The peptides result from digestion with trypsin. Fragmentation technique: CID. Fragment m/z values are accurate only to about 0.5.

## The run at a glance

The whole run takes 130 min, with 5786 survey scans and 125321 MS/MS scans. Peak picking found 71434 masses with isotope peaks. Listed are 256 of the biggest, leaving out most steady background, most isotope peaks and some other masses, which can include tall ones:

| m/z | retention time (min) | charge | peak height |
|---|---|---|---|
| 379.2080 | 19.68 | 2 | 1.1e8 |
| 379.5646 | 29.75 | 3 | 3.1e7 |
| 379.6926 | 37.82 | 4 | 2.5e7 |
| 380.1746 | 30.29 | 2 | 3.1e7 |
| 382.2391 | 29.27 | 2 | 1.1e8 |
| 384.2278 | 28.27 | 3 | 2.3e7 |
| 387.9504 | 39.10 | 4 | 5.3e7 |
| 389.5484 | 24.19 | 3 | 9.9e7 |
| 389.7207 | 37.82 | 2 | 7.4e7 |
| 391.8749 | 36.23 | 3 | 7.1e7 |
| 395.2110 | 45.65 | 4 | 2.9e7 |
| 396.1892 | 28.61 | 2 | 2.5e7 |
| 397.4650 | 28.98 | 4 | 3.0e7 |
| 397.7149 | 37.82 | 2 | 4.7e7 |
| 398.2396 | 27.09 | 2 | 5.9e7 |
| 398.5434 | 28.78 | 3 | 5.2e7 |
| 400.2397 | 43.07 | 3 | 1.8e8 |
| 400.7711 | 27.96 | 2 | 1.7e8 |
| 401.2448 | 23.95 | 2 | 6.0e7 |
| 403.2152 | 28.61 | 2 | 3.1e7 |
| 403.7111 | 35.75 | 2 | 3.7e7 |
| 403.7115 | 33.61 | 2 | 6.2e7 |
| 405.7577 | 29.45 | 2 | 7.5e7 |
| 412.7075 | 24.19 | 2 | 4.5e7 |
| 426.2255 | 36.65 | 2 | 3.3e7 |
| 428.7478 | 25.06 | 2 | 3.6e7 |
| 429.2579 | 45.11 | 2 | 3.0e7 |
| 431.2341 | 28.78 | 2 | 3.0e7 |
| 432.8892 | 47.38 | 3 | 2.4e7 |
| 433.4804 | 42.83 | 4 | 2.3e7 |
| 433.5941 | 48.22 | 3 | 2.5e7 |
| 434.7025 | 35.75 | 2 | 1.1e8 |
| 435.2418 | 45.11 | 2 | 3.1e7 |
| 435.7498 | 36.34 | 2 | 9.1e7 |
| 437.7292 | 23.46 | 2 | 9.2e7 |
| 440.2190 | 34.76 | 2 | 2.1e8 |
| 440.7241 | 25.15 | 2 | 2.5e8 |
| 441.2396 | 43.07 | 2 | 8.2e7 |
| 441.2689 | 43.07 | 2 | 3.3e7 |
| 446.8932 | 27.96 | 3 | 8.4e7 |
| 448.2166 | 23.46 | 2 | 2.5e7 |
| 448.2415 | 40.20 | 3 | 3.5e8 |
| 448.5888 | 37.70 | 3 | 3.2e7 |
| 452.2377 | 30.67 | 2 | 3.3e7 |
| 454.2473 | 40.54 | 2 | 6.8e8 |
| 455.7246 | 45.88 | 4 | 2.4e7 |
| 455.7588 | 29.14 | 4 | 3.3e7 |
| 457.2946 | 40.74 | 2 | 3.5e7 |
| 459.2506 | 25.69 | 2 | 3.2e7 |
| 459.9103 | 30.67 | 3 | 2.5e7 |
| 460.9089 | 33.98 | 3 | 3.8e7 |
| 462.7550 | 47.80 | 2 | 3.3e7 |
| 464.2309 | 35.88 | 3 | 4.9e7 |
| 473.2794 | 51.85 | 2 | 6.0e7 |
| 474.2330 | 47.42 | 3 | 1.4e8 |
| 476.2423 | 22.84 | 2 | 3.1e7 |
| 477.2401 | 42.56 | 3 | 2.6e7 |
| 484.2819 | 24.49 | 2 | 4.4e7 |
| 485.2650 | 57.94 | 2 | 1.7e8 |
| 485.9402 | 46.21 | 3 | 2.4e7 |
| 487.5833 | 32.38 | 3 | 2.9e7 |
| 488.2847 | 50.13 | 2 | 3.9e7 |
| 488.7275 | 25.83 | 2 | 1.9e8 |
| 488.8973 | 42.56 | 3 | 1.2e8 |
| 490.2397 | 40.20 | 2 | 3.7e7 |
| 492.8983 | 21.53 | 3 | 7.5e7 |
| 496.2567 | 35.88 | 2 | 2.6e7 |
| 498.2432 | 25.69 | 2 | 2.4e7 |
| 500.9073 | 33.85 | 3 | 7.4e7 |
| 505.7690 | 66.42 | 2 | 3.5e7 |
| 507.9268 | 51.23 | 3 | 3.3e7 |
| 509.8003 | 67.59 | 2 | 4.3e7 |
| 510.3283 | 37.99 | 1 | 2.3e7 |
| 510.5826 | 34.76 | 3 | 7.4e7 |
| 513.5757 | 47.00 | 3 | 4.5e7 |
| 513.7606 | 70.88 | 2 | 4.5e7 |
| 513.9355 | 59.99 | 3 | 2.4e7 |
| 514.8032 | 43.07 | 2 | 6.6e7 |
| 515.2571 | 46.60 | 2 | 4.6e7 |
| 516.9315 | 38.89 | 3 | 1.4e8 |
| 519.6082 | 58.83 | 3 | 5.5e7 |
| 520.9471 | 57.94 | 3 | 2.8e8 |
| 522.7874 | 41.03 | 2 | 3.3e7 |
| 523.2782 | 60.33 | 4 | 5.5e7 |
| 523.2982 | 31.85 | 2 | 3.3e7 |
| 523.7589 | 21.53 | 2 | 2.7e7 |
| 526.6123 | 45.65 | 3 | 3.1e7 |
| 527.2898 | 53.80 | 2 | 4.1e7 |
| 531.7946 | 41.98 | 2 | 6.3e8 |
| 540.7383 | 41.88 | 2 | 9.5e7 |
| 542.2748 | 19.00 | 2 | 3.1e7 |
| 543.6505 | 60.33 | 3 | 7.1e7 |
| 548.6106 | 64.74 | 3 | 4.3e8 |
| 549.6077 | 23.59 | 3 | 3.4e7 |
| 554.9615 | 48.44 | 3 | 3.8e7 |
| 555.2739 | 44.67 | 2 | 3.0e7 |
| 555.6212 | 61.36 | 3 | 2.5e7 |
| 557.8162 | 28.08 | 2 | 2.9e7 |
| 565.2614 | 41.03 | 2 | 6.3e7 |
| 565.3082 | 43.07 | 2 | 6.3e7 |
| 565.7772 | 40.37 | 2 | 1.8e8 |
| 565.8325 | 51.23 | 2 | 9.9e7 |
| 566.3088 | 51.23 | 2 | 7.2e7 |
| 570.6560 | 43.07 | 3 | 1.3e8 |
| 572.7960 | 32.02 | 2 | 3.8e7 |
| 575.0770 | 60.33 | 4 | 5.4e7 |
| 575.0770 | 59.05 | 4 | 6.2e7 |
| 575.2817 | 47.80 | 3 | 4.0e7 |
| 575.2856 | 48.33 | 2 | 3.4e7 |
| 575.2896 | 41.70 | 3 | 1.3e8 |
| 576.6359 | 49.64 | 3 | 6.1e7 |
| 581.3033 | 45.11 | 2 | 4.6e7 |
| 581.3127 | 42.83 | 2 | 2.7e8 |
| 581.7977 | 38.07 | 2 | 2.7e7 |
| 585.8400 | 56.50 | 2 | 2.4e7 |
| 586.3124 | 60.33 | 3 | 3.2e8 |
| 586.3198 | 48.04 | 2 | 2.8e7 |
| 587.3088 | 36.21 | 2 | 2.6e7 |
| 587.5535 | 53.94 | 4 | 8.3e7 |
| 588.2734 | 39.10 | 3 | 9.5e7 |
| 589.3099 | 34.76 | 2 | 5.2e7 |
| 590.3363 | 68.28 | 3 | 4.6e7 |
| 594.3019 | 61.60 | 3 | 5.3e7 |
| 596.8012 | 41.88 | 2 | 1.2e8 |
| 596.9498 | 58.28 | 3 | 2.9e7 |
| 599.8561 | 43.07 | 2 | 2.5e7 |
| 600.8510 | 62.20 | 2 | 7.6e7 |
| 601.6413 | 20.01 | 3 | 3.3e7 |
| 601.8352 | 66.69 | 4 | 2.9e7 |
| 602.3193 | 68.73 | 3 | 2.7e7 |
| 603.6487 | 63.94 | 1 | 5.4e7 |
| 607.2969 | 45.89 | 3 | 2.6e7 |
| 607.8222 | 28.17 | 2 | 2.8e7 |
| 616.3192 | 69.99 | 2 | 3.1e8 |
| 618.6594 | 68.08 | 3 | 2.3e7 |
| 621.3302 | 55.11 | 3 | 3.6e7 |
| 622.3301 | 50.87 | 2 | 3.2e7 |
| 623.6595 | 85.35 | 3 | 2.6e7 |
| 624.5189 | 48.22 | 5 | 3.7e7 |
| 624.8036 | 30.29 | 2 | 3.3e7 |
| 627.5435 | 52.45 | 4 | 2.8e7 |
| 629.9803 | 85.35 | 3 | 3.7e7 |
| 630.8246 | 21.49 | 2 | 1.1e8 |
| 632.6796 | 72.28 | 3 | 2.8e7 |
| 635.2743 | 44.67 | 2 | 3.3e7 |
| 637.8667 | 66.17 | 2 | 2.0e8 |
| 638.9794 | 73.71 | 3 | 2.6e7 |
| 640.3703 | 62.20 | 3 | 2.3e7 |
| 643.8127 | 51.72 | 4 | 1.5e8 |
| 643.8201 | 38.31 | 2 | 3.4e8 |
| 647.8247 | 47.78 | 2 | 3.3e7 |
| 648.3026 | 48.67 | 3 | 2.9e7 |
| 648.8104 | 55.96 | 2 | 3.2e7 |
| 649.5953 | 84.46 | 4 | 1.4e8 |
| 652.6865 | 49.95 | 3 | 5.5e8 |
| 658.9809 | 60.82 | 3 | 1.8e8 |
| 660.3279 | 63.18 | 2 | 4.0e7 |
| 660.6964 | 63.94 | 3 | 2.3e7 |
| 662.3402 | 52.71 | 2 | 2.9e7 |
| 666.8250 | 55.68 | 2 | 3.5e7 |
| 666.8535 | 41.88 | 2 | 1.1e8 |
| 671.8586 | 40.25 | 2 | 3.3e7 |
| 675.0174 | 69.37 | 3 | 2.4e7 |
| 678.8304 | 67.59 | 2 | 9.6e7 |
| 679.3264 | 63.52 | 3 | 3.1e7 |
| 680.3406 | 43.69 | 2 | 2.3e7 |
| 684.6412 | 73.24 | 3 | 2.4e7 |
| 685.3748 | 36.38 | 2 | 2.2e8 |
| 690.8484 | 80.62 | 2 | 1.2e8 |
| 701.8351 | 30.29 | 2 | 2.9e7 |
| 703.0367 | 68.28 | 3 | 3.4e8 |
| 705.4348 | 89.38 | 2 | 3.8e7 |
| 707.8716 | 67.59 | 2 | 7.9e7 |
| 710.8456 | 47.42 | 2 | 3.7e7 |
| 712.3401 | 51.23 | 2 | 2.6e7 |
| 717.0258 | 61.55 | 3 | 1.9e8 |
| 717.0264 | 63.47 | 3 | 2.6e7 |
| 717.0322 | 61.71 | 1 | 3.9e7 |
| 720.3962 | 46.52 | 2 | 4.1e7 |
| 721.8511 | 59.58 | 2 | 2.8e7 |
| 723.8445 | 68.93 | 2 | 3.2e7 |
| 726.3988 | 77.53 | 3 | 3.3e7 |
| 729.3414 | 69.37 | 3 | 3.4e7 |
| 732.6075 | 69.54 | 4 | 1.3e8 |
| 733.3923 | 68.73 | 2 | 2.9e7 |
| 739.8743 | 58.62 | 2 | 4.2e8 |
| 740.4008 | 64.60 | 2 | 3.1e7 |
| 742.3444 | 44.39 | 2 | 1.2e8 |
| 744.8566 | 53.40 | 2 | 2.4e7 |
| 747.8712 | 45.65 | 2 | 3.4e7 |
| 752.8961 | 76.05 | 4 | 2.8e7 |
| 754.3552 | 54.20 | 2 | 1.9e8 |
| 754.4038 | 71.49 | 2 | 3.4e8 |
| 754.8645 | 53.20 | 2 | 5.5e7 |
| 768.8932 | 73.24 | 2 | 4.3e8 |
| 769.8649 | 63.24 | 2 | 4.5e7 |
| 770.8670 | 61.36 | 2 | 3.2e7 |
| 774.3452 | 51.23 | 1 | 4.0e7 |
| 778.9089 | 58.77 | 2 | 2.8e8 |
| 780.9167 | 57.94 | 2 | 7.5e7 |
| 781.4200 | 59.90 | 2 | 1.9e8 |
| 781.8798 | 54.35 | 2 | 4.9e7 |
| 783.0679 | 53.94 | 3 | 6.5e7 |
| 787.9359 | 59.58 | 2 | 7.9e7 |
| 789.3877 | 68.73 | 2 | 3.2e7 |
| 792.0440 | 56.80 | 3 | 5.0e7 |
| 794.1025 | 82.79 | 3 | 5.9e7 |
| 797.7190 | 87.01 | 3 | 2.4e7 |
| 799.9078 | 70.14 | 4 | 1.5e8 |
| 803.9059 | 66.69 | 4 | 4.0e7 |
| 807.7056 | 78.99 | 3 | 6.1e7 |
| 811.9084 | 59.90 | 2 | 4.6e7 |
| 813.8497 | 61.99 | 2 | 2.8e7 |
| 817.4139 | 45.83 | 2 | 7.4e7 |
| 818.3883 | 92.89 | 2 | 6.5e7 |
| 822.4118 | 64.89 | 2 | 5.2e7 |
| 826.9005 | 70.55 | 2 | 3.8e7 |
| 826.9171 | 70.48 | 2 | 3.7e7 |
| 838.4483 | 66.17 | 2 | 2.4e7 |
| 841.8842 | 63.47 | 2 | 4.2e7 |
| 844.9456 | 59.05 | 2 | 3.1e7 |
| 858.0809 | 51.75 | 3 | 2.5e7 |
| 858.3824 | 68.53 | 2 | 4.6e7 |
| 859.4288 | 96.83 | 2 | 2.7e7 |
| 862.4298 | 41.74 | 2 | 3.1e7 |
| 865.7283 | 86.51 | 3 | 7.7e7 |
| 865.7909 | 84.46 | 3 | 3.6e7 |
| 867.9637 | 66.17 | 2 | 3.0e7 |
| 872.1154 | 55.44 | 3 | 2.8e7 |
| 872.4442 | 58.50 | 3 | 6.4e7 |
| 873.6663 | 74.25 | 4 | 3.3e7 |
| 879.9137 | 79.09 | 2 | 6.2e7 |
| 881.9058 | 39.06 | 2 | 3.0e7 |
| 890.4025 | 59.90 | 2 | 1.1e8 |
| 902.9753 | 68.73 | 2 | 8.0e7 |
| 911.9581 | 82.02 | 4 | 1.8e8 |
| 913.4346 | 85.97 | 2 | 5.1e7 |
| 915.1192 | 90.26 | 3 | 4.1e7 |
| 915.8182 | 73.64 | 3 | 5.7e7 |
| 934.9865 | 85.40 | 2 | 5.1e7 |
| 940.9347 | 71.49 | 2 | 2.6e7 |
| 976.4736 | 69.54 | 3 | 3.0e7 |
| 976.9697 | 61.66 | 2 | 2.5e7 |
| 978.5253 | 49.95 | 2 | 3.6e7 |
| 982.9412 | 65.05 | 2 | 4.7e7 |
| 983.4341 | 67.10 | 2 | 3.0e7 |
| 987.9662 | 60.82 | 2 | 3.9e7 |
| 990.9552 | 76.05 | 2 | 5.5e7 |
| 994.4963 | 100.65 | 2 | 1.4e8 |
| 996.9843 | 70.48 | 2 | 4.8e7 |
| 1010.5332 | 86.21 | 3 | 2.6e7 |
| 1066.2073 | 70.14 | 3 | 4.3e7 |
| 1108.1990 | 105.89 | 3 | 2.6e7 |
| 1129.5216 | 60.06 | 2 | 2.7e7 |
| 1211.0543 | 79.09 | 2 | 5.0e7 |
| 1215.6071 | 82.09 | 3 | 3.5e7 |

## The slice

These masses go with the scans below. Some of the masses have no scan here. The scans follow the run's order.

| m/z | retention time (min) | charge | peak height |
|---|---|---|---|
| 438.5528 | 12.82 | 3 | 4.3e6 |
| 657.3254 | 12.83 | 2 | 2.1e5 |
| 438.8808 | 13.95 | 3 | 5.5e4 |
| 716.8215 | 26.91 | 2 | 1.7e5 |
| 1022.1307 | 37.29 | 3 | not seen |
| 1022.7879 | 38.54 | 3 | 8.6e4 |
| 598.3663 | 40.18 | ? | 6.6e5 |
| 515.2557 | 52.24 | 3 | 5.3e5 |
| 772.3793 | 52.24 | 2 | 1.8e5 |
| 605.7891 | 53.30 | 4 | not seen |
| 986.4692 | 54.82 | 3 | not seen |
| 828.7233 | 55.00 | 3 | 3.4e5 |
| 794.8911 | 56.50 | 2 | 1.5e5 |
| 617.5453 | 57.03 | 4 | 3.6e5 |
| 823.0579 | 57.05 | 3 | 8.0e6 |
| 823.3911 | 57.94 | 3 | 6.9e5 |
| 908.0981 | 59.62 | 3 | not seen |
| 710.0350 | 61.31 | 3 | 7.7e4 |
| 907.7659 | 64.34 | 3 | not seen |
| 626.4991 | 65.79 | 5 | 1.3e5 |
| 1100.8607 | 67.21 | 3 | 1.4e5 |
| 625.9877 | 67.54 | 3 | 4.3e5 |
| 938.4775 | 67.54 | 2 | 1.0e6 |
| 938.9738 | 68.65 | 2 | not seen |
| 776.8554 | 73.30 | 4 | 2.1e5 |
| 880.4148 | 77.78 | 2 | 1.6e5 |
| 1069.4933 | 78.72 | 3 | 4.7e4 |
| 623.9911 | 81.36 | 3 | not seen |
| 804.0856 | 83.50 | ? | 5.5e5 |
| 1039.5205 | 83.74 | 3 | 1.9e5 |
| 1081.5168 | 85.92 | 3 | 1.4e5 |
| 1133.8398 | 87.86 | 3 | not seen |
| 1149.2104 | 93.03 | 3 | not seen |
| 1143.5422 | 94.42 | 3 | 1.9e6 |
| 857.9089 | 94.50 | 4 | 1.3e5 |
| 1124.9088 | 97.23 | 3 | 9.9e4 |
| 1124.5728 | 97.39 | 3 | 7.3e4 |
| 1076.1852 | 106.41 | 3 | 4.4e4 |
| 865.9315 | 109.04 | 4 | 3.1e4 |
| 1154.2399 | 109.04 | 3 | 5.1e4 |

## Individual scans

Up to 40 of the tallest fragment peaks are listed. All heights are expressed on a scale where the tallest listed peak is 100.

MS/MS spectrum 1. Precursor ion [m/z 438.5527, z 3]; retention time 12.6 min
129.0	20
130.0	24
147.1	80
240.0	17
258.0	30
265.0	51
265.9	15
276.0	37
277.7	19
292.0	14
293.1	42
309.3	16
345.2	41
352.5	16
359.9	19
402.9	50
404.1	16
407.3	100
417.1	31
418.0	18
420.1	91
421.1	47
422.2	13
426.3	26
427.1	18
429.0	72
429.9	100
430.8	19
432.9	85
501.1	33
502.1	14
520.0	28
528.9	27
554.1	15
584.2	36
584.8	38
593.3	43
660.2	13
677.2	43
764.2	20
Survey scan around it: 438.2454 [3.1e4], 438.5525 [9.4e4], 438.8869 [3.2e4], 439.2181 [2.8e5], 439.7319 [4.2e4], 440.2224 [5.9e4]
Fragment annotation:
| m/z | ion |
|---|---|
| 240.0 | b2-H2O |
| 258.0 | b2 |
| 277.7 | y4²⁺ |
| 345.2 | b6²⁺ |
| 407.3 | y7²⁺ |
| 417.1 | y3 |
| 501.1 | b4 |
| 502.1 | b4+i |
| 528.9 | y9²⁺ |
| 554.1 | y4 |
| 593.3 | y10²⁺ |
Leading candidate: KEQDTSAHLER - 0.99

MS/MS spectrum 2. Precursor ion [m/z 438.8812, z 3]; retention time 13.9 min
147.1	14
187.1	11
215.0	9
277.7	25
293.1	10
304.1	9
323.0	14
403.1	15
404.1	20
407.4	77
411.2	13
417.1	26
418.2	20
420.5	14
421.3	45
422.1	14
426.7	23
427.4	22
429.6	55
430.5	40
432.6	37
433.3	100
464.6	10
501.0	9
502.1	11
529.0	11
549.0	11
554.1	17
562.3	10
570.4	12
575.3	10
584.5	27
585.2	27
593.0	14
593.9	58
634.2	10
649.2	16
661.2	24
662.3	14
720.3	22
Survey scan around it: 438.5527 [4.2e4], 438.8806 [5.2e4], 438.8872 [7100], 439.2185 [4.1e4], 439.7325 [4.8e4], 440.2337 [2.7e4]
Against scan 1, the neutral mass is about 0.99 Da heavier. Shared peaks include that scan's y3, y4, y4²⁺ and y7²⁺.
Fragment annotation:
| m/z | ion |
|---|---|
| 277.7 | y4²⁺ |
| 304.1 | y2 |
| 407.4 | y7²⁺ |
| 417.1 | y3 |
| 433.3 | parent-H2O³⁺ |
| 464.6 | y8²⁺ |
| 502.1 | b4 |
| 554.1 | y4 |
| 593.9 | y10²⁺ |
Leading candidate: KEQ[Deamidated]DTSAHLER - 0.90

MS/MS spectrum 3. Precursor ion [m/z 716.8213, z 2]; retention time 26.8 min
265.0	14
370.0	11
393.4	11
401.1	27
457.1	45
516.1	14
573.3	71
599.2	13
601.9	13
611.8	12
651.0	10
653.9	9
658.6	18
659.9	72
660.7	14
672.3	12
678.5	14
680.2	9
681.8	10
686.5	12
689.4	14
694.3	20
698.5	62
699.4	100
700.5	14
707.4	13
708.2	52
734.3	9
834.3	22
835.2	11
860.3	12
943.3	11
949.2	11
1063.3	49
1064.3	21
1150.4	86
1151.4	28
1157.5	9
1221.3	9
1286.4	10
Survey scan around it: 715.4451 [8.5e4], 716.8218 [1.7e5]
Fragment annotation:
| m/z | ion |
|---|---|
| 265.0 | b3-H2O |
| 370.0 | b4 |
| 573.3 | y5 |
| 599.2 | b6 |
| 659.9 | y12²⁺ |
| 834.3 | y7 |
| 835.2 | y7+i |
| 860.3 | b8 |
| 949.2 | y8 |
| 1063.3 | y9 |
| 1064.3 | y9+i |
| 1150.4 | y10 |
| 1151.4 | y10+i |
| 1157.5 | b11 |
| 1221.3 | y11 |
| 1286.4 | b12 |
Leading candidate: NPASNDTC[Carbamidomethyl]PSLEK - 0.99

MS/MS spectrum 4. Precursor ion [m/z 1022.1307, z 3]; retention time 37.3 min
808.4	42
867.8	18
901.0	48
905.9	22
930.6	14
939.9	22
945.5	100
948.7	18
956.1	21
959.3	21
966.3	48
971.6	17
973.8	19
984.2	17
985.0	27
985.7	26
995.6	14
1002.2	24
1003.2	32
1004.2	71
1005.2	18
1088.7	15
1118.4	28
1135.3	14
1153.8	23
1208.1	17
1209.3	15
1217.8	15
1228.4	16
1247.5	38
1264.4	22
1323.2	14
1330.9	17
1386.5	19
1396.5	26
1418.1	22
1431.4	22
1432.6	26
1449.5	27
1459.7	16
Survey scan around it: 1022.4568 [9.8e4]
Fragment annotation:
| m/z | ion |
|---|---|
| 808.4 | y16²⁺ |
| 901.0 | y18²⁺ |
| 945.5 | y27³⁺ |
| 959.3 | y9 |
| 1003.2 | b9-H2O |
| 1004.2 | b9-NH3 |
| 1005.2 | b9-NH3+i |
| 1088.7 | b21²⁺ |
| 1118.4 | b10-H2O |
| 1153.8 | b22²⁺ |
| 1217.8 | b23²⁺ |
| 1228.4 | y12-H2O |
| 1247.5 | b11-NH3 |
| 1264.4 | b11 |
| 1330.9 | b26²⁺ |
| 1386.5 | b27-H2O²⁺ |
| 1431.4 | b13-H2O |
| 1449.5 | b13 |
Leading candidate: ETPWHGQGQDQGQGPSQESAAEQGAVEKQ - 0.90

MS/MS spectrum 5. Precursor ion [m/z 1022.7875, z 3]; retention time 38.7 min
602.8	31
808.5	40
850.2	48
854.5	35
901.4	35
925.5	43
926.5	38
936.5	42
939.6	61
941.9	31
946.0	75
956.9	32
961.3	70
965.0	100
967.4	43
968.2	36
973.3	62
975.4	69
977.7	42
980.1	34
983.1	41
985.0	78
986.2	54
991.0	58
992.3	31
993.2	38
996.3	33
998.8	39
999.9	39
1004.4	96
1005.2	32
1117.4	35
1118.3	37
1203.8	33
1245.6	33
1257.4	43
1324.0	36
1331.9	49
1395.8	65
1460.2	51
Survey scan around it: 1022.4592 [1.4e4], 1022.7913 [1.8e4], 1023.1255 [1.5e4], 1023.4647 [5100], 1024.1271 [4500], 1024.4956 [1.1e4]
Fragment annotation: no assignments
Leading candidate: unassigned

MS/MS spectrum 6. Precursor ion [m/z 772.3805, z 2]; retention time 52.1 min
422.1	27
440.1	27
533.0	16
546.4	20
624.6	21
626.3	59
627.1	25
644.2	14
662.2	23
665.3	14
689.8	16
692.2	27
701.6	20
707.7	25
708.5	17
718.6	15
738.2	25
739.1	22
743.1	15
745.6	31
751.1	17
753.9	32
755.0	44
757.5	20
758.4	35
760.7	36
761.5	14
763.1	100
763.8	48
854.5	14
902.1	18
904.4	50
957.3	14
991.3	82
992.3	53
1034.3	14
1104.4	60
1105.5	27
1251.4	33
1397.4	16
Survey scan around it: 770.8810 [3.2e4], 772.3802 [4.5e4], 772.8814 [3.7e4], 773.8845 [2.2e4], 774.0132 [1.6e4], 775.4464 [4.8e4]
Fragment annotation:
| m/z | ion |
|---|---|
| 422.1 | b3-H2O |
| 440.1 | b3 |
| 533.0 | y4 |
| 626.3 | y10²⁺ |
| 644.2 | y5-H2O |
| 662.2 | y5 |
| 707.7 | y11²⁺ |
| 751.1 | b6-H2O |
| 763.1 | parent-H2O²⁺ |
| 904.4 | y7 |
| 991.3 | y8 |
| 992.3 | y8+i |
| 1104.4 | y9 |
| 1105.5 | y9+i |
| 1251.4 | y10 |
| 1397.4 | b11 |
Leading candidate: EYFLSEIEEEKK - 0.99

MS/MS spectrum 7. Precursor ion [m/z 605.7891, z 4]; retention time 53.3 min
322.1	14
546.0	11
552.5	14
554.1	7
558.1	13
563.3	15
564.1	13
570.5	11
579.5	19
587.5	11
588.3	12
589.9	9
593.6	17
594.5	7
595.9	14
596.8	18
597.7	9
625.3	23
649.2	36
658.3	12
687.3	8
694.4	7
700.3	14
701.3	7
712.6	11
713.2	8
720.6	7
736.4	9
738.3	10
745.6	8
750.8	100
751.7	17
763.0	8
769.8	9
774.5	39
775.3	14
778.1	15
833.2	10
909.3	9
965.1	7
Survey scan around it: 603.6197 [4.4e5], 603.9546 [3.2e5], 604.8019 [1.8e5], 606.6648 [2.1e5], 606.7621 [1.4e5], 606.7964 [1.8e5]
Fragment annotation: no assignments
Leading candidate: none found

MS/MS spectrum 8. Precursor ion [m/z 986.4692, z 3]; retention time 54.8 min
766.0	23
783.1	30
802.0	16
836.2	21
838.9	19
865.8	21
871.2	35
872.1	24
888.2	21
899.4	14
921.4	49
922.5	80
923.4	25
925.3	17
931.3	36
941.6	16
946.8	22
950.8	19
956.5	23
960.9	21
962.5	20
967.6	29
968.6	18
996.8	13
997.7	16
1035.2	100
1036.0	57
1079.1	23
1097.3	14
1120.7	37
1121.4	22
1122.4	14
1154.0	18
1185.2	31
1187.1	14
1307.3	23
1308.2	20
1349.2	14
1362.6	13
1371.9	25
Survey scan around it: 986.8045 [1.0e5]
Fragment annotation: no assignments
Leading candidate: unknown

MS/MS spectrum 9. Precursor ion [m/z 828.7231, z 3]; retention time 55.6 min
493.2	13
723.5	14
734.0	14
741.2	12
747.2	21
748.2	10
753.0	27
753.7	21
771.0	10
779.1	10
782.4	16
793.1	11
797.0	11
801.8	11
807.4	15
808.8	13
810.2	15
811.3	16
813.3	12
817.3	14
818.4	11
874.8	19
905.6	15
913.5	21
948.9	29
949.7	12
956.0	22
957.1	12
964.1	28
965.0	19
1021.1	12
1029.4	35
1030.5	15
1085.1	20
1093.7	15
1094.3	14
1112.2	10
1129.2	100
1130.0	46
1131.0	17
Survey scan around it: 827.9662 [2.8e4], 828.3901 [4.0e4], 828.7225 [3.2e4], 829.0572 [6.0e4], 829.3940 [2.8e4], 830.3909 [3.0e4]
Fragment annotation:
| m/z | ion |
|---|---|
| 913.5 | y15²⁺ |
| 964.1 | y16²⁺ |
| 1029.4 | y17²⁺ |
| 1093.7 | y18²⁺ |
| 1129.2 | y19²⁺ |
Leading candidate: ILAQMTGTEYM[Oxidation]QDPDEEALRR picked at isotope +1 - 0.85

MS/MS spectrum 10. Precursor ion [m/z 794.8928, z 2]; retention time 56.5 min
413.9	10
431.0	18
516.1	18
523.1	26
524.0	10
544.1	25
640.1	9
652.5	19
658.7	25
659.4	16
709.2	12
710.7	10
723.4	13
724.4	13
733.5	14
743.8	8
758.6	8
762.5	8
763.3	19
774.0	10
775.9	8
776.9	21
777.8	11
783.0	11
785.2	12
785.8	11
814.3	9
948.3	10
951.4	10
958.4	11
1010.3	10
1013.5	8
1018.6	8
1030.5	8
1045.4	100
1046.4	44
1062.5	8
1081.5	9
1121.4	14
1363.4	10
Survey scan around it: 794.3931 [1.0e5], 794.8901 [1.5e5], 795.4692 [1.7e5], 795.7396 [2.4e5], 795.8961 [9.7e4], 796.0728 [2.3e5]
Fragment annotation:
| m/z | ion |
|---|---|
| 431.0 | b3 |
| 516.1 | a4 |
| 523.1 | y9²⁺ |
| 544.1 | b4 |
| 652.5 | y5 |
| 723.4 | y6 |
| 785.8 | parent-H2O²⁺ |
| 948.3 | y8 |
| 1045.4 | y9 |
| 1046.4 | y9+i |
Leading candidate: WEDLPPQAQSYVR - 0.99

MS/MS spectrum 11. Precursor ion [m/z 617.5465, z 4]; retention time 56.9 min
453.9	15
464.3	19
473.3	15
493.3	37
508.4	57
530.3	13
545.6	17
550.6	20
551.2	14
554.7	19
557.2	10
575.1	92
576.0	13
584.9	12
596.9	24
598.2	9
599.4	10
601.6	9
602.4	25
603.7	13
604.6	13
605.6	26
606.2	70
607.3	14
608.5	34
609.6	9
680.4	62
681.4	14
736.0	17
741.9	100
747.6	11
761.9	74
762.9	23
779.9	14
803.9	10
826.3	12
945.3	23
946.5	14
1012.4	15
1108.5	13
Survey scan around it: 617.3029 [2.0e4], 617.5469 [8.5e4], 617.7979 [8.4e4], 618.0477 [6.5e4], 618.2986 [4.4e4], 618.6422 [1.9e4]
Fragment annotation:
| m/z | ion |
|---|---|
| 493.3 | y8²⁺ |
| 508.4 | y12³⁺ |
| 554.7 | b10²⁺ |
| 557.2 | b5 |
| 680.4 | y11²⁺ |
| 741.9 | b13²⁺ |
| 761.9 | y12²⁺ |
| 826.3 | y13²⁺ |
| 945.3 | b9 |
| 1012.4 | b18²⁺ or y17-H2O²⁺ |
| 1108.5 | b10 |
Leading candidate: ILAQMTGTEYMQDPDEEALRR - 0.98

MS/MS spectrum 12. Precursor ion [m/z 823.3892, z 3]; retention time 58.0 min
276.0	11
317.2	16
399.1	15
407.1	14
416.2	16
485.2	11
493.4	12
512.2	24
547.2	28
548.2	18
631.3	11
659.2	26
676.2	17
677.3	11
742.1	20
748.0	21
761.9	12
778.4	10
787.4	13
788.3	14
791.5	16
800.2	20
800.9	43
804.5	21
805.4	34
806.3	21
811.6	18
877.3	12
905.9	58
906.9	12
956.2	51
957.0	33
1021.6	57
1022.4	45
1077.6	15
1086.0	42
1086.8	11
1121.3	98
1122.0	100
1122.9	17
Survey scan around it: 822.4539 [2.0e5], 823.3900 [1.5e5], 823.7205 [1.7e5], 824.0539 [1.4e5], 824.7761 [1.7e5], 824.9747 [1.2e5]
Fragment annotation:
| m/z | ion |
|---|---|
| 493.4 | y8²⁺ |
| 788.3 | a8 |
| 877.3 | y14²⁺ |
| 905.9 | y15²⁺ |
| 956.2 | y16²⁺ |
| 1021.6 | y17²⁺ |
| 1086.0 | y18²⁺ |
| 1121.3 | y19²⁺ |
Leading candidate: ILAQMTGTEYMQ[Deamidated]DPDEEALRR - 0.20; or ILAQ[Deamidated]MTGTEYMQDPDEEALRR - 0.15; or ILAQMTGTEYMQDPDEEALRR picked at isotope +1 - 0.05

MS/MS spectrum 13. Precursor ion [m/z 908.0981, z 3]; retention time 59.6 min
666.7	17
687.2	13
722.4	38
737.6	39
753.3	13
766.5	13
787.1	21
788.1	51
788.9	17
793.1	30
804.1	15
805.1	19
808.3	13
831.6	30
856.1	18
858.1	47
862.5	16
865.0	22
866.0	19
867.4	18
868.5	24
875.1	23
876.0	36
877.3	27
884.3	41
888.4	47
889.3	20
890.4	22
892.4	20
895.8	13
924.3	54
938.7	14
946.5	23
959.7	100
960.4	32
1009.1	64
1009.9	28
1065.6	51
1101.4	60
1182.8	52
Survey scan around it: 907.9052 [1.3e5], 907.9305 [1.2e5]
Fragment annotation:
| m/z | ion |
|---|---|
| 687.2 | b7-H2O |
| 737.6 | y14²⁺ |
| 808.3 | y16²⁺ |
| 831.6 | y24³⁺ |
| 888.4 | y17²⁺ |
| 924.3 | y18²⁺ |
| 946.5 | b10 |
| 959.7 | y19²⁺ |
| 1009.1 | y20²⁺ |
| 1065.6 | y21²⁺ |
| 1101.4 | y22²⁺ |
| 1182.8 | y23²⁺ |
Leading candidate: DGGQYALVAAC[Carbamidomethyl]AAGGQGHAM[Oxidation]IVEAYPK picked at isotope +1 - 0.70

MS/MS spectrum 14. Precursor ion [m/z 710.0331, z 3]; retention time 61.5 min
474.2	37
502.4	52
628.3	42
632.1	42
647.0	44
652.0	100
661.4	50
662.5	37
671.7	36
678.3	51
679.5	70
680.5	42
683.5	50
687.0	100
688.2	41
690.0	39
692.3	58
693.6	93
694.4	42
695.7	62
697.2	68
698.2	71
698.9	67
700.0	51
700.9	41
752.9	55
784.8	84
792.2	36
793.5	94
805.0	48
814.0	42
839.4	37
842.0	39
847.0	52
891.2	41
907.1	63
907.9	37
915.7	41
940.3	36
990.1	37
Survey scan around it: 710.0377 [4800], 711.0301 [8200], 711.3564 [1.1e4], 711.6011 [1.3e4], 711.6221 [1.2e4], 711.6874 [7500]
Fragment annotation:
| m/z | ion |
|---|---|
| 679.5 | y6 |
| 784.8 | y14²⁺ |
Leading candidate: LGQM[Oxidation]LSIQDDAFINPHLAK picked at isotope +1 - 0.20; or LGQM[Oxidation]LSIQDDAFIN[Deamidated]PHLAK - 0.05

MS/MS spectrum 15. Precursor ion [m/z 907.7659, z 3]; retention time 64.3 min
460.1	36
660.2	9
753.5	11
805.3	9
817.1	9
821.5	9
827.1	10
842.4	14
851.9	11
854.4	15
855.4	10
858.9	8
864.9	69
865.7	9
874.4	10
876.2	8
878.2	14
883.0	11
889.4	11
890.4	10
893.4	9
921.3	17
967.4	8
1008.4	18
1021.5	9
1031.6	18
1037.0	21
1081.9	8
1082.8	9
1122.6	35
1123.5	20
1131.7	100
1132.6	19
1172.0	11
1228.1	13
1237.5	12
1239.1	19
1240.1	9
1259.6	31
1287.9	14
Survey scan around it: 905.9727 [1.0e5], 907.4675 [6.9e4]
Fragment annotation:
| m/z | ion |
|---|---|
| 460.1 | y4 |
| 660.2 | y6 |
| 842.4 | b15-H2O²⁺ |
| 851.9 | b15²⁺ |
| 921.3 | y9 or y17²⁺ |
| 1031.6 | b19²⁺ |
| 1081.9 | b20²⁺ |
| 1122.6 | b21-H2O²⁺ |
| 1131.7 | b21²⁺ |
| 1237.5 | b23²⁺ |
| 1287.9 | b24²⁺ |
Leading candidate: TGPEIREPEEFGETEVGGFTVPDTK - 0.90

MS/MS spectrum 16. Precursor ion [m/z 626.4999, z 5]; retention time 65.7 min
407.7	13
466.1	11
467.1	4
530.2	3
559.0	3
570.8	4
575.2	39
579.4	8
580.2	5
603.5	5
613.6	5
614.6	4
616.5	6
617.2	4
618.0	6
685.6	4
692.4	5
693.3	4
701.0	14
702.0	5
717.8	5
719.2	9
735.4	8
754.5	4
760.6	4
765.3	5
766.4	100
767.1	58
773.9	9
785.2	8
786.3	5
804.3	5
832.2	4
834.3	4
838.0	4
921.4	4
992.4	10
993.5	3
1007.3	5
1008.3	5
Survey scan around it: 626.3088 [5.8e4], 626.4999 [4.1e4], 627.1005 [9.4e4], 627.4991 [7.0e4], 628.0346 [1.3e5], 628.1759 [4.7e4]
Fragment annotation:
| m/z | ion |
|---|---|
| 579.4 | y4-H2O |
| 701.0 | y11²⁺ |
| 719.2 | b6 |
| 766.4 | y19³⁺ |
Leading candidate: MEEPMTIPDKPNSEEEIVSFVEEHRR - 0.90

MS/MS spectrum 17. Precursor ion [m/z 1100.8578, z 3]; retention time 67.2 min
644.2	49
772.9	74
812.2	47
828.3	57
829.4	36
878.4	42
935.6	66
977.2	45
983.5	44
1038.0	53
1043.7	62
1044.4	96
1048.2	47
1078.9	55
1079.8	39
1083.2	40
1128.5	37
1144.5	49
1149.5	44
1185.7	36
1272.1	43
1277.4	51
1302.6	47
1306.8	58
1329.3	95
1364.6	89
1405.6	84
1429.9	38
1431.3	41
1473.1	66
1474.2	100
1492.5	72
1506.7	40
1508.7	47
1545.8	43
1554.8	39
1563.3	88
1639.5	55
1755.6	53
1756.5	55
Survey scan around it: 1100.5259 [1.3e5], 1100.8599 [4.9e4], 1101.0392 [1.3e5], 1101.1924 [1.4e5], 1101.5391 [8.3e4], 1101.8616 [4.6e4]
Fragment annotation:
| m/z | ion |
|---|---|
| 644.2 | y5 |
| 772.9 | y15²⁺ |
| 828.3 | y7 |
| 878.4 | b16²⁺ |
| 935.6 | y18²⁺ or b18²⁺ |
| 1043.7 | y9 or y29³⁺ |
| 1078.9 | b21²⁺ |
| 1144.5 | y10 |
| 1272.1 | b25²⁺ |
| 1302.6 | y12 |
| 1306.8 | y24²⁺ |
| 1364.6 | y25²⁺ |
| 1429.9 | y26²⁺ |
| 1473.1 | y27²⁺ |
| 1506.7 | b29²⁺ |
| 1508.7 | y28²⁺ |
| 1563.3 | b30²⁺ |
| 1755.6 | b16 |
| 1756.5 | b16+i |
Leading candidate: AVLASMDNENM[Oxidation]HTPDIGGQGTTSQAIQDIIR picked at isotope +1 - 0.85

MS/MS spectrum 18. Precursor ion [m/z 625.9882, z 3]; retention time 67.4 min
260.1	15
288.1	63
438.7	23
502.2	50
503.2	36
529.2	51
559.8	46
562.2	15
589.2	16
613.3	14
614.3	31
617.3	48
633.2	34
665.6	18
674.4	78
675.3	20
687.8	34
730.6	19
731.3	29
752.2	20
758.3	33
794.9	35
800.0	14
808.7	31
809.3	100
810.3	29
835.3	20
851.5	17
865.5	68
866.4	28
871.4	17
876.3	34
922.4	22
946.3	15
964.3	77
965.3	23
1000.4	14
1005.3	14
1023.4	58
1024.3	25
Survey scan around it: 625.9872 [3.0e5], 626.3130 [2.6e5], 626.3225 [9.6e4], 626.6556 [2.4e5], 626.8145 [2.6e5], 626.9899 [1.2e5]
Fragment annotation:
| m/z | ion |
|---|---|
| 260.1 | y2 |
| 288.1 | b3 |
| 438.7 | y7²⁺ |
| 502.2 | y4 |
| 529.2 | b5 |
| 559.8 | y9²⁺ |
| 613.3 | b12-H2O²⁺ or b6-NH3 |
| 633.2 | y5 |
| 674.4 | y12²⁺ |
| 687.8 | b13²⁺ |
| 731.3 | y13²⁺ |
| 758.3 | b8 |
| 794.9 | y14²⁺ |
| 800.0 | b15-H2O²⁺ |
| 809.3 | b15²⁺ |
| 851.5 | y15²⁺ |
| 865.5 | b16²⁺ |
| 871.4 | b9 |
| 876.3 | y7 |
| 1000.4 | b10 |
| 1005.3 | y8 |
Leading candidate: SSIQITGALEDQMNQLK - 0.99

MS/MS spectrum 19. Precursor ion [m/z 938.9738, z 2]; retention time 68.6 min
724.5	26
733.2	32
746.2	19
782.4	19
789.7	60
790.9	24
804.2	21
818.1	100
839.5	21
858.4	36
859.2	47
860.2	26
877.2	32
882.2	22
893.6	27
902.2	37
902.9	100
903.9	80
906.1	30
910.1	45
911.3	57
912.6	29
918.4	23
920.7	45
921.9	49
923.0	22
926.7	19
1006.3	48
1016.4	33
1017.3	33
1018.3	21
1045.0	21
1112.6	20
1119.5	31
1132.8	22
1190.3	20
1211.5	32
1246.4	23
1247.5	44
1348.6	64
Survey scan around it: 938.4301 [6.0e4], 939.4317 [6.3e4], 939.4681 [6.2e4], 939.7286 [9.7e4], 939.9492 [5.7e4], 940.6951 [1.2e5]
Fragment annotation:
| m/z | ion |
|---|---|
| 877.2 | y7 |
| 1006.3 | y8 |
| 1119.5 | y9 |
| 1247.5 | y11 |
| 1348.6 | y12 |
Leading candidate: SSIQITGALEDQMN[Deamidated]QLK - 0.30; or SSIQITGALEDQ[Deamidated]MNQLK - 0.25; or SSIQITGALEDQMNQ[Deamidated]LK - 0.20

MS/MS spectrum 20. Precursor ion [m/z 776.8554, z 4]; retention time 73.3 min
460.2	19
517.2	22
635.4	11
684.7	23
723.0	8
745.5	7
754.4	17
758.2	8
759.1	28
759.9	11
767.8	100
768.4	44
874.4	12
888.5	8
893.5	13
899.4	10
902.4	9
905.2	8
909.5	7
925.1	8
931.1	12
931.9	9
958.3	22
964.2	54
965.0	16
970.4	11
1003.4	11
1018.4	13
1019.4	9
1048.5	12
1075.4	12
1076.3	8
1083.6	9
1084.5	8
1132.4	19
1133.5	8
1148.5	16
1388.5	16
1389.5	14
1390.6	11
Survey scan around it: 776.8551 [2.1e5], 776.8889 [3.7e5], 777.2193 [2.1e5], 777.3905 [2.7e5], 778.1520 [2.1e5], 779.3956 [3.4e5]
Fragment annotation:
| m/z | ion |
|---|---|
| 723.0 | b19³⁺ |
| 754.4 | a7 |
| 893.5 | y23³⁺ |
| 931.1 | y24³⁺ |
| 964.2 | y25³⁺ |
| 1048.5 | b18²⁺ |
| 1148.5 | b20²⁺ |
Leading candidate: TLVLDCHYPEDEIGHEDEAESDIFSIK - 0.65

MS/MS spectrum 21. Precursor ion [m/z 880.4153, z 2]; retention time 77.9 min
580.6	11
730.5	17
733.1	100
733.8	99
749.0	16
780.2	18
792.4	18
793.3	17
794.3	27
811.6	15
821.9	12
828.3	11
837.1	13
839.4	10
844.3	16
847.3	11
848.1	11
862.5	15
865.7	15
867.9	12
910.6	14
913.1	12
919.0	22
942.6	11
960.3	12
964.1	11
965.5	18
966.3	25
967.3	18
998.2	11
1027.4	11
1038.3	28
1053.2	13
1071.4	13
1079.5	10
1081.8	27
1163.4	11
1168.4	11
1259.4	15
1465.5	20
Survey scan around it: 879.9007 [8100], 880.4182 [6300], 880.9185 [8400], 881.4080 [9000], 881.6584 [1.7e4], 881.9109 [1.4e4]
Fragment annotation:
| m/z | ion |
|---|---|
| 733.1 | y13²⁺ |
| 1168.4 | y10 |
| 1465.5 | y13 |
Leading candidate: FFPEAFDYAELDPAK - 0.60

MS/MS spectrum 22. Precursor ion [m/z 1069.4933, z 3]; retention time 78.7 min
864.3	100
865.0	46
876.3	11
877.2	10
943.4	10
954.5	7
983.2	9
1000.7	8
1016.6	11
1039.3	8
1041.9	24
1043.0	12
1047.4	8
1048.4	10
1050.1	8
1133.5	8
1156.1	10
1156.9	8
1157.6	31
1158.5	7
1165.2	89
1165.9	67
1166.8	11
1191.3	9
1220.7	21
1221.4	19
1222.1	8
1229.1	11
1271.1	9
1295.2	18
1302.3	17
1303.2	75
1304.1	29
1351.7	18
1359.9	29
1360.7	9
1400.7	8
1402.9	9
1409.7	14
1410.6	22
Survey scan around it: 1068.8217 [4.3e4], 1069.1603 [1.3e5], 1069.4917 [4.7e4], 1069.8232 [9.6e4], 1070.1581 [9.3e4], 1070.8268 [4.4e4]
Fragment annotation:
| m/z | ion |
|---|---|
| 876.3 | b7 |
| 943.4 | y17²⁺ |
| 1165.2 | y21²⁺ |
| 1303.2 | y23²⁺ |
| 1359.9 | y24²⁺ |
| 1410.6 | y12 |
Leading candidate: C[Carbamidomethyl]PETLFQPSFIGMESAGIHETTYN[Deamidated]SIM[Oxidation]K picked at isotope +1 - 0.40

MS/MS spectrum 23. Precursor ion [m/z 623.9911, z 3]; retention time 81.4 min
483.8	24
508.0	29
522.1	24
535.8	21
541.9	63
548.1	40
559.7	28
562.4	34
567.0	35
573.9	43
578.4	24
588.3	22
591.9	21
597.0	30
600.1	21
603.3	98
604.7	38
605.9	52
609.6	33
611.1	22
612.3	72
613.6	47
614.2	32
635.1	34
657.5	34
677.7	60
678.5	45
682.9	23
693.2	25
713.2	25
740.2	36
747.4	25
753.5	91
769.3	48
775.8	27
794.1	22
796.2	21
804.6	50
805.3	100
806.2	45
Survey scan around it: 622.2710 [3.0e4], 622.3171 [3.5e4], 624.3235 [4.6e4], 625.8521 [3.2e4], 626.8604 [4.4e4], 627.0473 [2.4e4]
Fragment annotation:
| m/z | ion |
|---|---|
| 483.8 | b9²⁺ |
| 548.1 | b11²⁺ |
| 559.7 | y11²⁺ |
| 713.2 | b14²⁺ |
Leading candidate: AMTTFLSTLGAQCVIASR - 0.50; or DRLEPPELILDANM[Oxidation]AR picked at isotope +1 - 0.05

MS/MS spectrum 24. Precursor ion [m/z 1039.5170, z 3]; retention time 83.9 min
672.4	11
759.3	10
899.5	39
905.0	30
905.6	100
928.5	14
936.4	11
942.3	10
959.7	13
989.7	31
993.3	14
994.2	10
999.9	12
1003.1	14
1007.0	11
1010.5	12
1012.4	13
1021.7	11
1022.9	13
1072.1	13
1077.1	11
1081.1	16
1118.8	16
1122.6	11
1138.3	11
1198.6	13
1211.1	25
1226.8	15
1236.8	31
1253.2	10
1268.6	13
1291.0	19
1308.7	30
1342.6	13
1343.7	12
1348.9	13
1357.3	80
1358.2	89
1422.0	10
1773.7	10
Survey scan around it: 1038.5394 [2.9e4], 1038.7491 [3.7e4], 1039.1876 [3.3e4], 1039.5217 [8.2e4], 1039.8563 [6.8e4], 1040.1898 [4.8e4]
Fragment annotation:
| m/z | ion |
|---|---|
| 905.6 | y25³⁺ |
| 928.5 | a9 |
| 936.4 | b17²⁺ |
| 959.7 | y9 |
| 993.3 | b18²⁺ |
| 1072.1 | y20-H2O²⁺ |
| 1081.1 | y20²⁺ |
| 1198.6 | b11 |
| 1211.1 | y22²⁺ |
| 1348.9 | y25-H2O²⁺ |
| 1357.3 | y25²⁺ |
| 1773.7 | b16 |
Leading candidate: GSEEPPVFLEIHYMGSPN[Deamidated]ATEAPLVFVGK - 0.80

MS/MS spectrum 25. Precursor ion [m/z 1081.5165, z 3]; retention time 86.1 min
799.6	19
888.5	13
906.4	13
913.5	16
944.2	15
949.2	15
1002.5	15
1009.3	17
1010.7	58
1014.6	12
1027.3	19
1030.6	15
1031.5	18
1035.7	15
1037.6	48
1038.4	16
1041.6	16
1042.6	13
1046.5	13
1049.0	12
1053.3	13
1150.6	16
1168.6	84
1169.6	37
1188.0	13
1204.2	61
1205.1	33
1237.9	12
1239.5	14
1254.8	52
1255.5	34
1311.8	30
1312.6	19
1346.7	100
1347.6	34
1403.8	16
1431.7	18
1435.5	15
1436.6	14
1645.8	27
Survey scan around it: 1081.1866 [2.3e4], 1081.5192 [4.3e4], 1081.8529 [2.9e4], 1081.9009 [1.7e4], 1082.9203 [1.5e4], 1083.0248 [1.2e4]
Fragment annotation:
| m/z | ion |
|---|---|
| 888.5 | b9-H2O |
| 906.4 | b9 |
| 1009.3 | y27³⁺ |
| 1037.6 | y18²⁺ |
| 1041.6 | a10 |
| 1150.6 | b11-H2O |
| 1168.6 | b11 or y20²⁺ |
| 1204.2 | y21²⁺ |
| 1254.8 | y22²⁺ |
| 1346.7 | y24²⁺ |
| 1431.7 | y26²⁺ |
Leading candidate: DTYGIALTAYVNEAQEQTSFYHTFSSAVK picked at isotope +1 - 0.60

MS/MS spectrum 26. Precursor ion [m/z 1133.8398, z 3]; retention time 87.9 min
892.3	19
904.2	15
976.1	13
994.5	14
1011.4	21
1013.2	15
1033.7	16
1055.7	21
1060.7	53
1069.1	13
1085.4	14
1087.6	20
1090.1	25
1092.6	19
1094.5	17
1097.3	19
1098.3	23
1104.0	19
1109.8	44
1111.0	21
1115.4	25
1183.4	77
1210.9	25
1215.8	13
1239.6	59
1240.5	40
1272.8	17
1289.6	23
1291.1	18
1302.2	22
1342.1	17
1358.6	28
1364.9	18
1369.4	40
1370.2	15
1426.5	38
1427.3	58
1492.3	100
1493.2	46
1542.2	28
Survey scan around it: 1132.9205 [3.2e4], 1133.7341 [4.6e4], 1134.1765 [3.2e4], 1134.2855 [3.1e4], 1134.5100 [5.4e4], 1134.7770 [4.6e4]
Fragment annotation:
| m/z | ion |
|---|---|
| 1011.4 | y18²⁺ |
| 1069.1 | y19²⁺ |
| 1183.4 | y21²⁺ |
| 1239.6 | y22²⁺ |
| 1369.4 | y24²⁺ |
| 1426.5 | y25²⁺ |
| 1492.3 | y26²⁺ |
| 1542.2 | y27²⁺ |
Leading candidate: NSDVMDC[Carbamidomethyl]VILDDGGFLLMANHDDYTNQIGR picked at isotope +1 - 0.65

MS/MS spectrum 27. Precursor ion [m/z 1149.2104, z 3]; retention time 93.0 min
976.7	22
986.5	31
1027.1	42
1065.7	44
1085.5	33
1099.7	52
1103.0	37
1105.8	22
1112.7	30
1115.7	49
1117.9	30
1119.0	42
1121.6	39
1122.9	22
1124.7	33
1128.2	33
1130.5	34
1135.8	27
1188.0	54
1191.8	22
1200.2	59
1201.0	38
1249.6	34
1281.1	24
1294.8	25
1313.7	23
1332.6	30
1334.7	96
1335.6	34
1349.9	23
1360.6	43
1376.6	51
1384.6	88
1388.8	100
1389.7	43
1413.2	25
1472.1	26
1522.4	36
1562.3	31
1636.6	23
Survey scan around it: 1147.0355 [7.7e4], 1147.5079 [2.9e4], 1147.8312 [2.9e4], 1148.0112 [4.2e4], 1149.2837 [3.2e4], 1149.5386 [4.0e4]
Fragment annotation: no assignments
Leading candidate: unknown

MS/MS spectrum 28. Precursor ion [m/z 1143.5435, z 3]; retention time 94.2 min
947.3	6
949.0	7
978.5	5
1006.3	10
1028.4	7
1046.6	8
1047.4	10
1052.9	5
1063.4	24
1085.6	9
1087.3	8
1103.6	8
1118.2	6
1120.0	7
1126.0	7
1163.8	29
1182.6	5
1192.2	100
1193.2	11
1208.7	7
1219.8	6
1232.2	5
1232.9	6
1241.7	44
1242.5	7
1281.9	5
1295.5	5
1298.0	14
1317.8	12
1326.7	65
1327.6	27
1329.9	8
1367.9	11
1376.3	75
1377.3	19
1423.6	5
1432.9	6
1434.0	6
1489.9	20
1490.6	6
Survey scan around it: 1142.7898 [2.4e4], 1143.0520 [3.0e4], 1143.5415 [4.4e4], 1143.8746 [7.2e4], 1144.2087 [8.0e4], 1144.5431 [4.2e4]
Fragment annotation:
| m/z | ion |
|---|---|
| 949.0 | y17²⁺ |
| 1006.3 | y18²⁺ or b19²⁺ |
| 1046.6 | b10 |
| 1063.4 | y19²⁺ |
| 1085.6 | b11-H2O or y30³⁺ |
| 1103.6 | b11 |
| 1120.0 | y20²⁺ |
| 1163.8 | y21²⁺ |
| 1192.2 | y22²⁺ |
| 1241.7 | y23²⁺ |
| 1298.0 | y24²⁺ |
| 1317.8 | y25-H2O²⁺ |
| 1326.7 | y25²⁺ |
| 1376.3 | y26²⁺ |
| 1432.9 | y27²⁺ |
| 1489.9 | y28²⁺ |
Leading candidate: SSYLNIVGLVGSIDNDFC[Carbamidomethyl]GTDMTIGTDSALHR - 0.90

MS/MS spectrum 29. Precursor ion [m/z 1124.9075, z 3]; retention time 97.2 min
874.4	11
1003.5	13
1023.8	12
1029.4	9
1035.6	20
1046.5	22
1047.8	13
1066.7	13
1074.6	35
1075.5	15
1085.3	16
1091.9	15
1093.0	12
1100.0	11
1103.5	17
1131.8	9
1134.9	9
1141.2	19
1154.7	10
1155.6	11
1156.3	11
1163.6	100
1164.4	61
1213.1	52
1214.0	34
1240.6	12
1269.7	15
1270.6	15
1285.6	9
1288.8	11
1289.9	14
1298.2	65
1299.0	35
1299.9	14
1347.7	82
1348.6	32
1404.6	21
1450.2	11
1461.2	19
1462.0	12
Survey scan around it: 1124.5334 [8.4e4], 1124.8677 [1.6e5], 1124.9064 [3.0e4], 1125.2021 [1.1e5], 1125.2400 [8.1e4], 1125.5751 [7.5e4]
Fragment annotation:
| m/z | ion |
|---|---|
| 874.4 | y8 |
| 1003.5 | y9 |
| 1074.6 | y10 |
| 1075.5 | y10+i |
| 1288.8 | y12 |
| 1450.2 | b27²⁺ |
Leading candidate: FRLDTQDTASSLQSDSTTETIAESIVTTILK picked at isotope +1 - 0.60

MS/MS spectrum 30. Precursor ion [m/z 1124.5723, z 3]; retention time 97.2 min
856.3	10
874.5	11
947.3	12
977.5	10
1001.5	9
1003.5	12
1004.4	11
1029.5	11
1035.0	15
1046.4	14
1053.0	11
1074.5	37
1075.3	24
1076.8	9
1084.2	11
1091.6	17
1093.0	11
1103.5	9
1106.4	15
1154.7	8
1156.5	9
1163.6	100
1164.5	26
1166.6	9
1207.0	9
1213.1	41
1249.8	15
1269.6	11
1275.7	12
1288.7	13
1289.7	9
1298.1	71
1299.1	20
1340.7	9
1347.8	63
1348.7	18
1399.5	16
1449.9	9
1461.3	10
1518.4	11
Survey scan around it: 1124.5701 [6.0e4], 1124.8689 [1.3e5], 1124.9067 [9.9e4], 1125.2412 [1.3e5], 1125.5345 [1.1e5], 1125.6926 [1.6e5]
Fragment annotation:
| m/z | ion |
|---|---|
| 874.5 | y8 |
| 1003.5 | y9 |
| 1074.5 | y10 |
| 1075.3 | y10+i |
| 1093.0 | b20²⁺ |
| 1249.8 | b23²⁺ |
| 1288.7 | y12 |
| 1289.7 | y12+i |
| 1340.7 | b25-H2O²⁺ |
| 1399.5 | b26²⁺ |
| 1449.9 | b27²⁺ |
Leading candidate: FRLDTQDTASSLQSDSTTETIAESIVTTILK - 0.90

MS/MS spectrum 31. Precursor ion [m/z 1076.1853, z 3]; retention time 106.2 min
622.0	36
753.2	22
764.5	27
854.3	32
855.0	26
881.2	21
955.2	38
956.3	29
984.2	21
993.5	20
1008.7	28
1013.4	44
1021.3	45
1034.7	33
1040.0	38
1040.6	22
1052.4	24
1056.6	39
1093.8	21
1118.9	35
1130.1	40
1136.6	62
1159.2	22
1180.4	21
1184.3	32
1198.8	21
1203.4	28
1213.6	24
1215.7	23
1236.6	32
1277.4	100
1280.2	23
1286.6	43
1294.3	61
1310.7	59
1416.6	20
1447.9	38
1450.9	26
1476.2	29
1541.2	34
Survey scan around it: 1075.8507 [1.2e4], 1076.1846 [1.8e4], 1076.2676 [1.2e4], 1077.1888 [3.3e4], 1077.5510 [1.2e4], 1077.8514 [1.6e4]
Fragment annotation:
| m/z | ion |
|---|---|
| 622.0 | y5 |
| 753.2 | y6 |
| 854.3 | y7 |
| 881.2 | b8 |
| 955.2 | y8 |
| 956.3 | y8+i |
| 1136.6 | b21²⁺ |
| 1450.9 | y26²⁺ or b27-H2O²⁺ |
Leading candidate: VIITEIDPINALQAAMEGYEVTTMDEAC[Carbamidomethyl]K picked at isotope +1 - 0.45; or VIITEIDPIN[Deamidated]ALQAAMEGYEVTTMDEAC[Carbamidomethyl]K - 0.10

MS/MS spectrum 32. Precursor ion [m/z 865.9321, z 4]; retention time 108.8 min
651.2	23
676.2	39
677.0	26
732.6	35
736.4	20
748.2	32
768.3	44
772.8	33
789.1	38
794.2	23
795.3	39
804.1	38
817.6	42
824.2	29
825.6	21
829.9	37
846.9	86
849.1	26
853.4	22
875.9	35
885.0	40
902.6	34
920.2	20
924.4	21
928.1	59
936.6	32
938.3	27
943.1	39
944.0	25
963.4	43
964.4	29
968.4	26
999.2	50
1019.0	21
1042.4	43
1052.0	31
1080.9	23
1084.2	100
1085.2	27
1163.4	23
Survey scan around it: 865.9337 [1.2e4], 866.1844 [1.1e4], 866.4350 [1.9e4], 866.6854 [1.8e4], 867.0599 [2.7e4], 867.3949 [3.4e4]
Fragment annotation:
| m/z | ion |
|---|---|
| 651.2 | y10²⁺ |
| 676.2 | b6 |
| 736.4 | y12²⁺ |
| 768.3 | b15²⁺ |
| 804.1 | b16²⁺ |
| 853.4 | y7 |
| 928.1 | y15²⁺ |
| 963.4 | y16²⁺ |
| 999.2 | y17²⁺ |
| 1080.9 | b21²⁺ |
| 1084.2 | y19²⁺ |
Leading candidate: LAAC[Carbamidomethyl]FLDSMATLGLAAYGYGIRYEFGIFNQK - 0.90

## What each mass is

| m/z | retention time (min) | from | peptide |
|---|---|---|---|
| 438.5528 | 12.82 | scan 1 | KEQDTSAHLER |
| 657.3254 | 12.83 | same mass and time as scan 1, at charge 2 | KEQDTSAHLER |
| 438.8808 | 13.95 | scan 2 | KEQ[Deamidated]DTSAHLER |
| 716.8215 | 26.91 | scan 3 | NPASNDTC[Carbamidomethyl]PSLEK |
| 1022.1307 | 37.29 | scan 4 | ETPWHGQGQDQGQGPSQESAAEQGAVEKQ |
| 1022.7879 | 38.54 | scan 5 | unassigned |
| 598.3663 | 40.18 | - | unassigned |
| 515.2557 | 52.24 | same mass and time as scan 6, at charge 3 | EYFLSEIEEEKK |
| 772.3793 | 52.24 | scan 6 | EYFLSEIEEEKK |
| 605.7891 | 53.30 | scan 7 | unassigned |
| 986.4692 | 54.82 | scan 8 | unassigned |
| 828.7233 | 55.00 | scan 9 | ILAQMTGTEYM[Oxidation]QDPDEEALRR picked at isotope +1 |
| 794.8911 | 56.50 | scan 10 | WEDLPPQAQSYVR |
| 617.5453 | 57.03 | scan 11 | ILAQMTGTEYMQDPDEEALRR |
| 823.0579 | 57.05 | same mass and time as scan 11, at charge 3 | ILAQMTGTEYMQDPDEEALRR |
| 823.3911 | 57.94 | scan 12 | ILAQMTGTEYMQ[Deamidated]DPDEEALRR (only a guess) |
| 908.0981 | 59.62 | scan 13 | DGGQYALVAAC[Carbamidomethyl]AAGGQGHAM[Oxidation]IVEAYPK picked at isotope +1 (uncertain) |
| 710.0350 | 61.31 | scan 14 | LGQM[Oxidation]LSIQDDAFINPHLAK picked at isotope +1 (only a guess) |
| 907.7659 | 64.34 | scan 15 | TGPEIREPEEFGETEVGGFTVPDTK |
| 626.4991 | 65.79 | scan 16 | MEEPMTIPDKPNSEEEIVSFVEEHRR |
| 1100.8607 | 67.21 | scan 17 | AVLASMDNENM[Oxidation]HTPDIGGQGTTSQAIQDIIR picked at isotope +1 |
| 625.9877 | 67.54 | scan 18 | SSIQITGALEDQMNQLK |
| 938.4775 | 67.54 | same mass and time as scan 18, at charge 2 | SSIQITGALEDQMNQLK |
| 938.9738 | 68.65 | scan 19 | SSIQITGALEDQMN[Deamidated]QLK (only a guess) |
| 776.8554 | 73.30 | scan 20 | TLVLDCHYPEDEIGHEDEAESDIFSIK (uncertain) |
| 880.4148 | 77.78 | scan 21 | FFPEAFDYAELDPAK (uncertain) |
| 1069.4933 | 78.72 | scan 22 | C[Carbamidomethyl]PETLFQPSFIGMESAGIHETTYN[Deamidated]SIM[Oxidation]K picked at isotope +1 (only a guess) |
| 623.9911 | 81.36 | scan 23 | AMTTFLSTLGAQCVIASR (uncertain) |
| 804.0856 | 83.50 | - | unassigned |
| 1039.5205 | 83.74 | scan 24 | GSEEPPVFLEIHYMGSPN[Deamidated]ATEAPLVFVGK (uncertain) |
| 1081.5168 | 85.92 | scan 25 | DTYGIALTAYVNEAQEQTSFYHTFSSAVK picked at isotope +1 (uncertain) |
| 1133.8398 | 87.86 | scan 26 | NSDVMDC[Carbamidomethyl]VILDDGGFLLMANHDDYTNQIGR picked at isotope +1 (uncertain) |
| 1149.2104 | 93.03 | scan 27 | unassigned |
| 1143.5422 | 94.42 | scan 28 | SSYLNIVGLVGSIDNDFC[Carbamidomethyl]GTDMTIGTDSALHR |
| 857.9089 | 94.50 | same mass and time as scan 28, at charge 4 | SSYLNIVGLVGSIDNDFC[Carbamidomethyl]GTDMTIGTDSALHR |
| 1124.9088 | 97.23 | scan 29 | FRLDTQDTASSLQSDSTTETIAESIVTTILK picked at isotope +1 (uncertain) |
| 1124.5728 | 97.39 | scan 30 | FRLDTQDTASSLQSDSTTETIAESIVTTILK |
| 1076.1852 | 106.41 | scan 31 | VIITEIDPINALQAAMEGYEVTTMDEAC[Carbamidomethyl]K picked at isotope +1 (only a guess) |
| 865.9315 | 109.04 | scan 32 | LAAC[Carbamidomethyl]FLDSMATLGLAAYGYGIRYEFGIFNQK |
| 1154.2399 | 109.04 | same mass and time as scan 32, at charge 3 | LAAC[Carbamidomethyl]FLDSMATLGLAAYGYGIRYEFGIFNQK |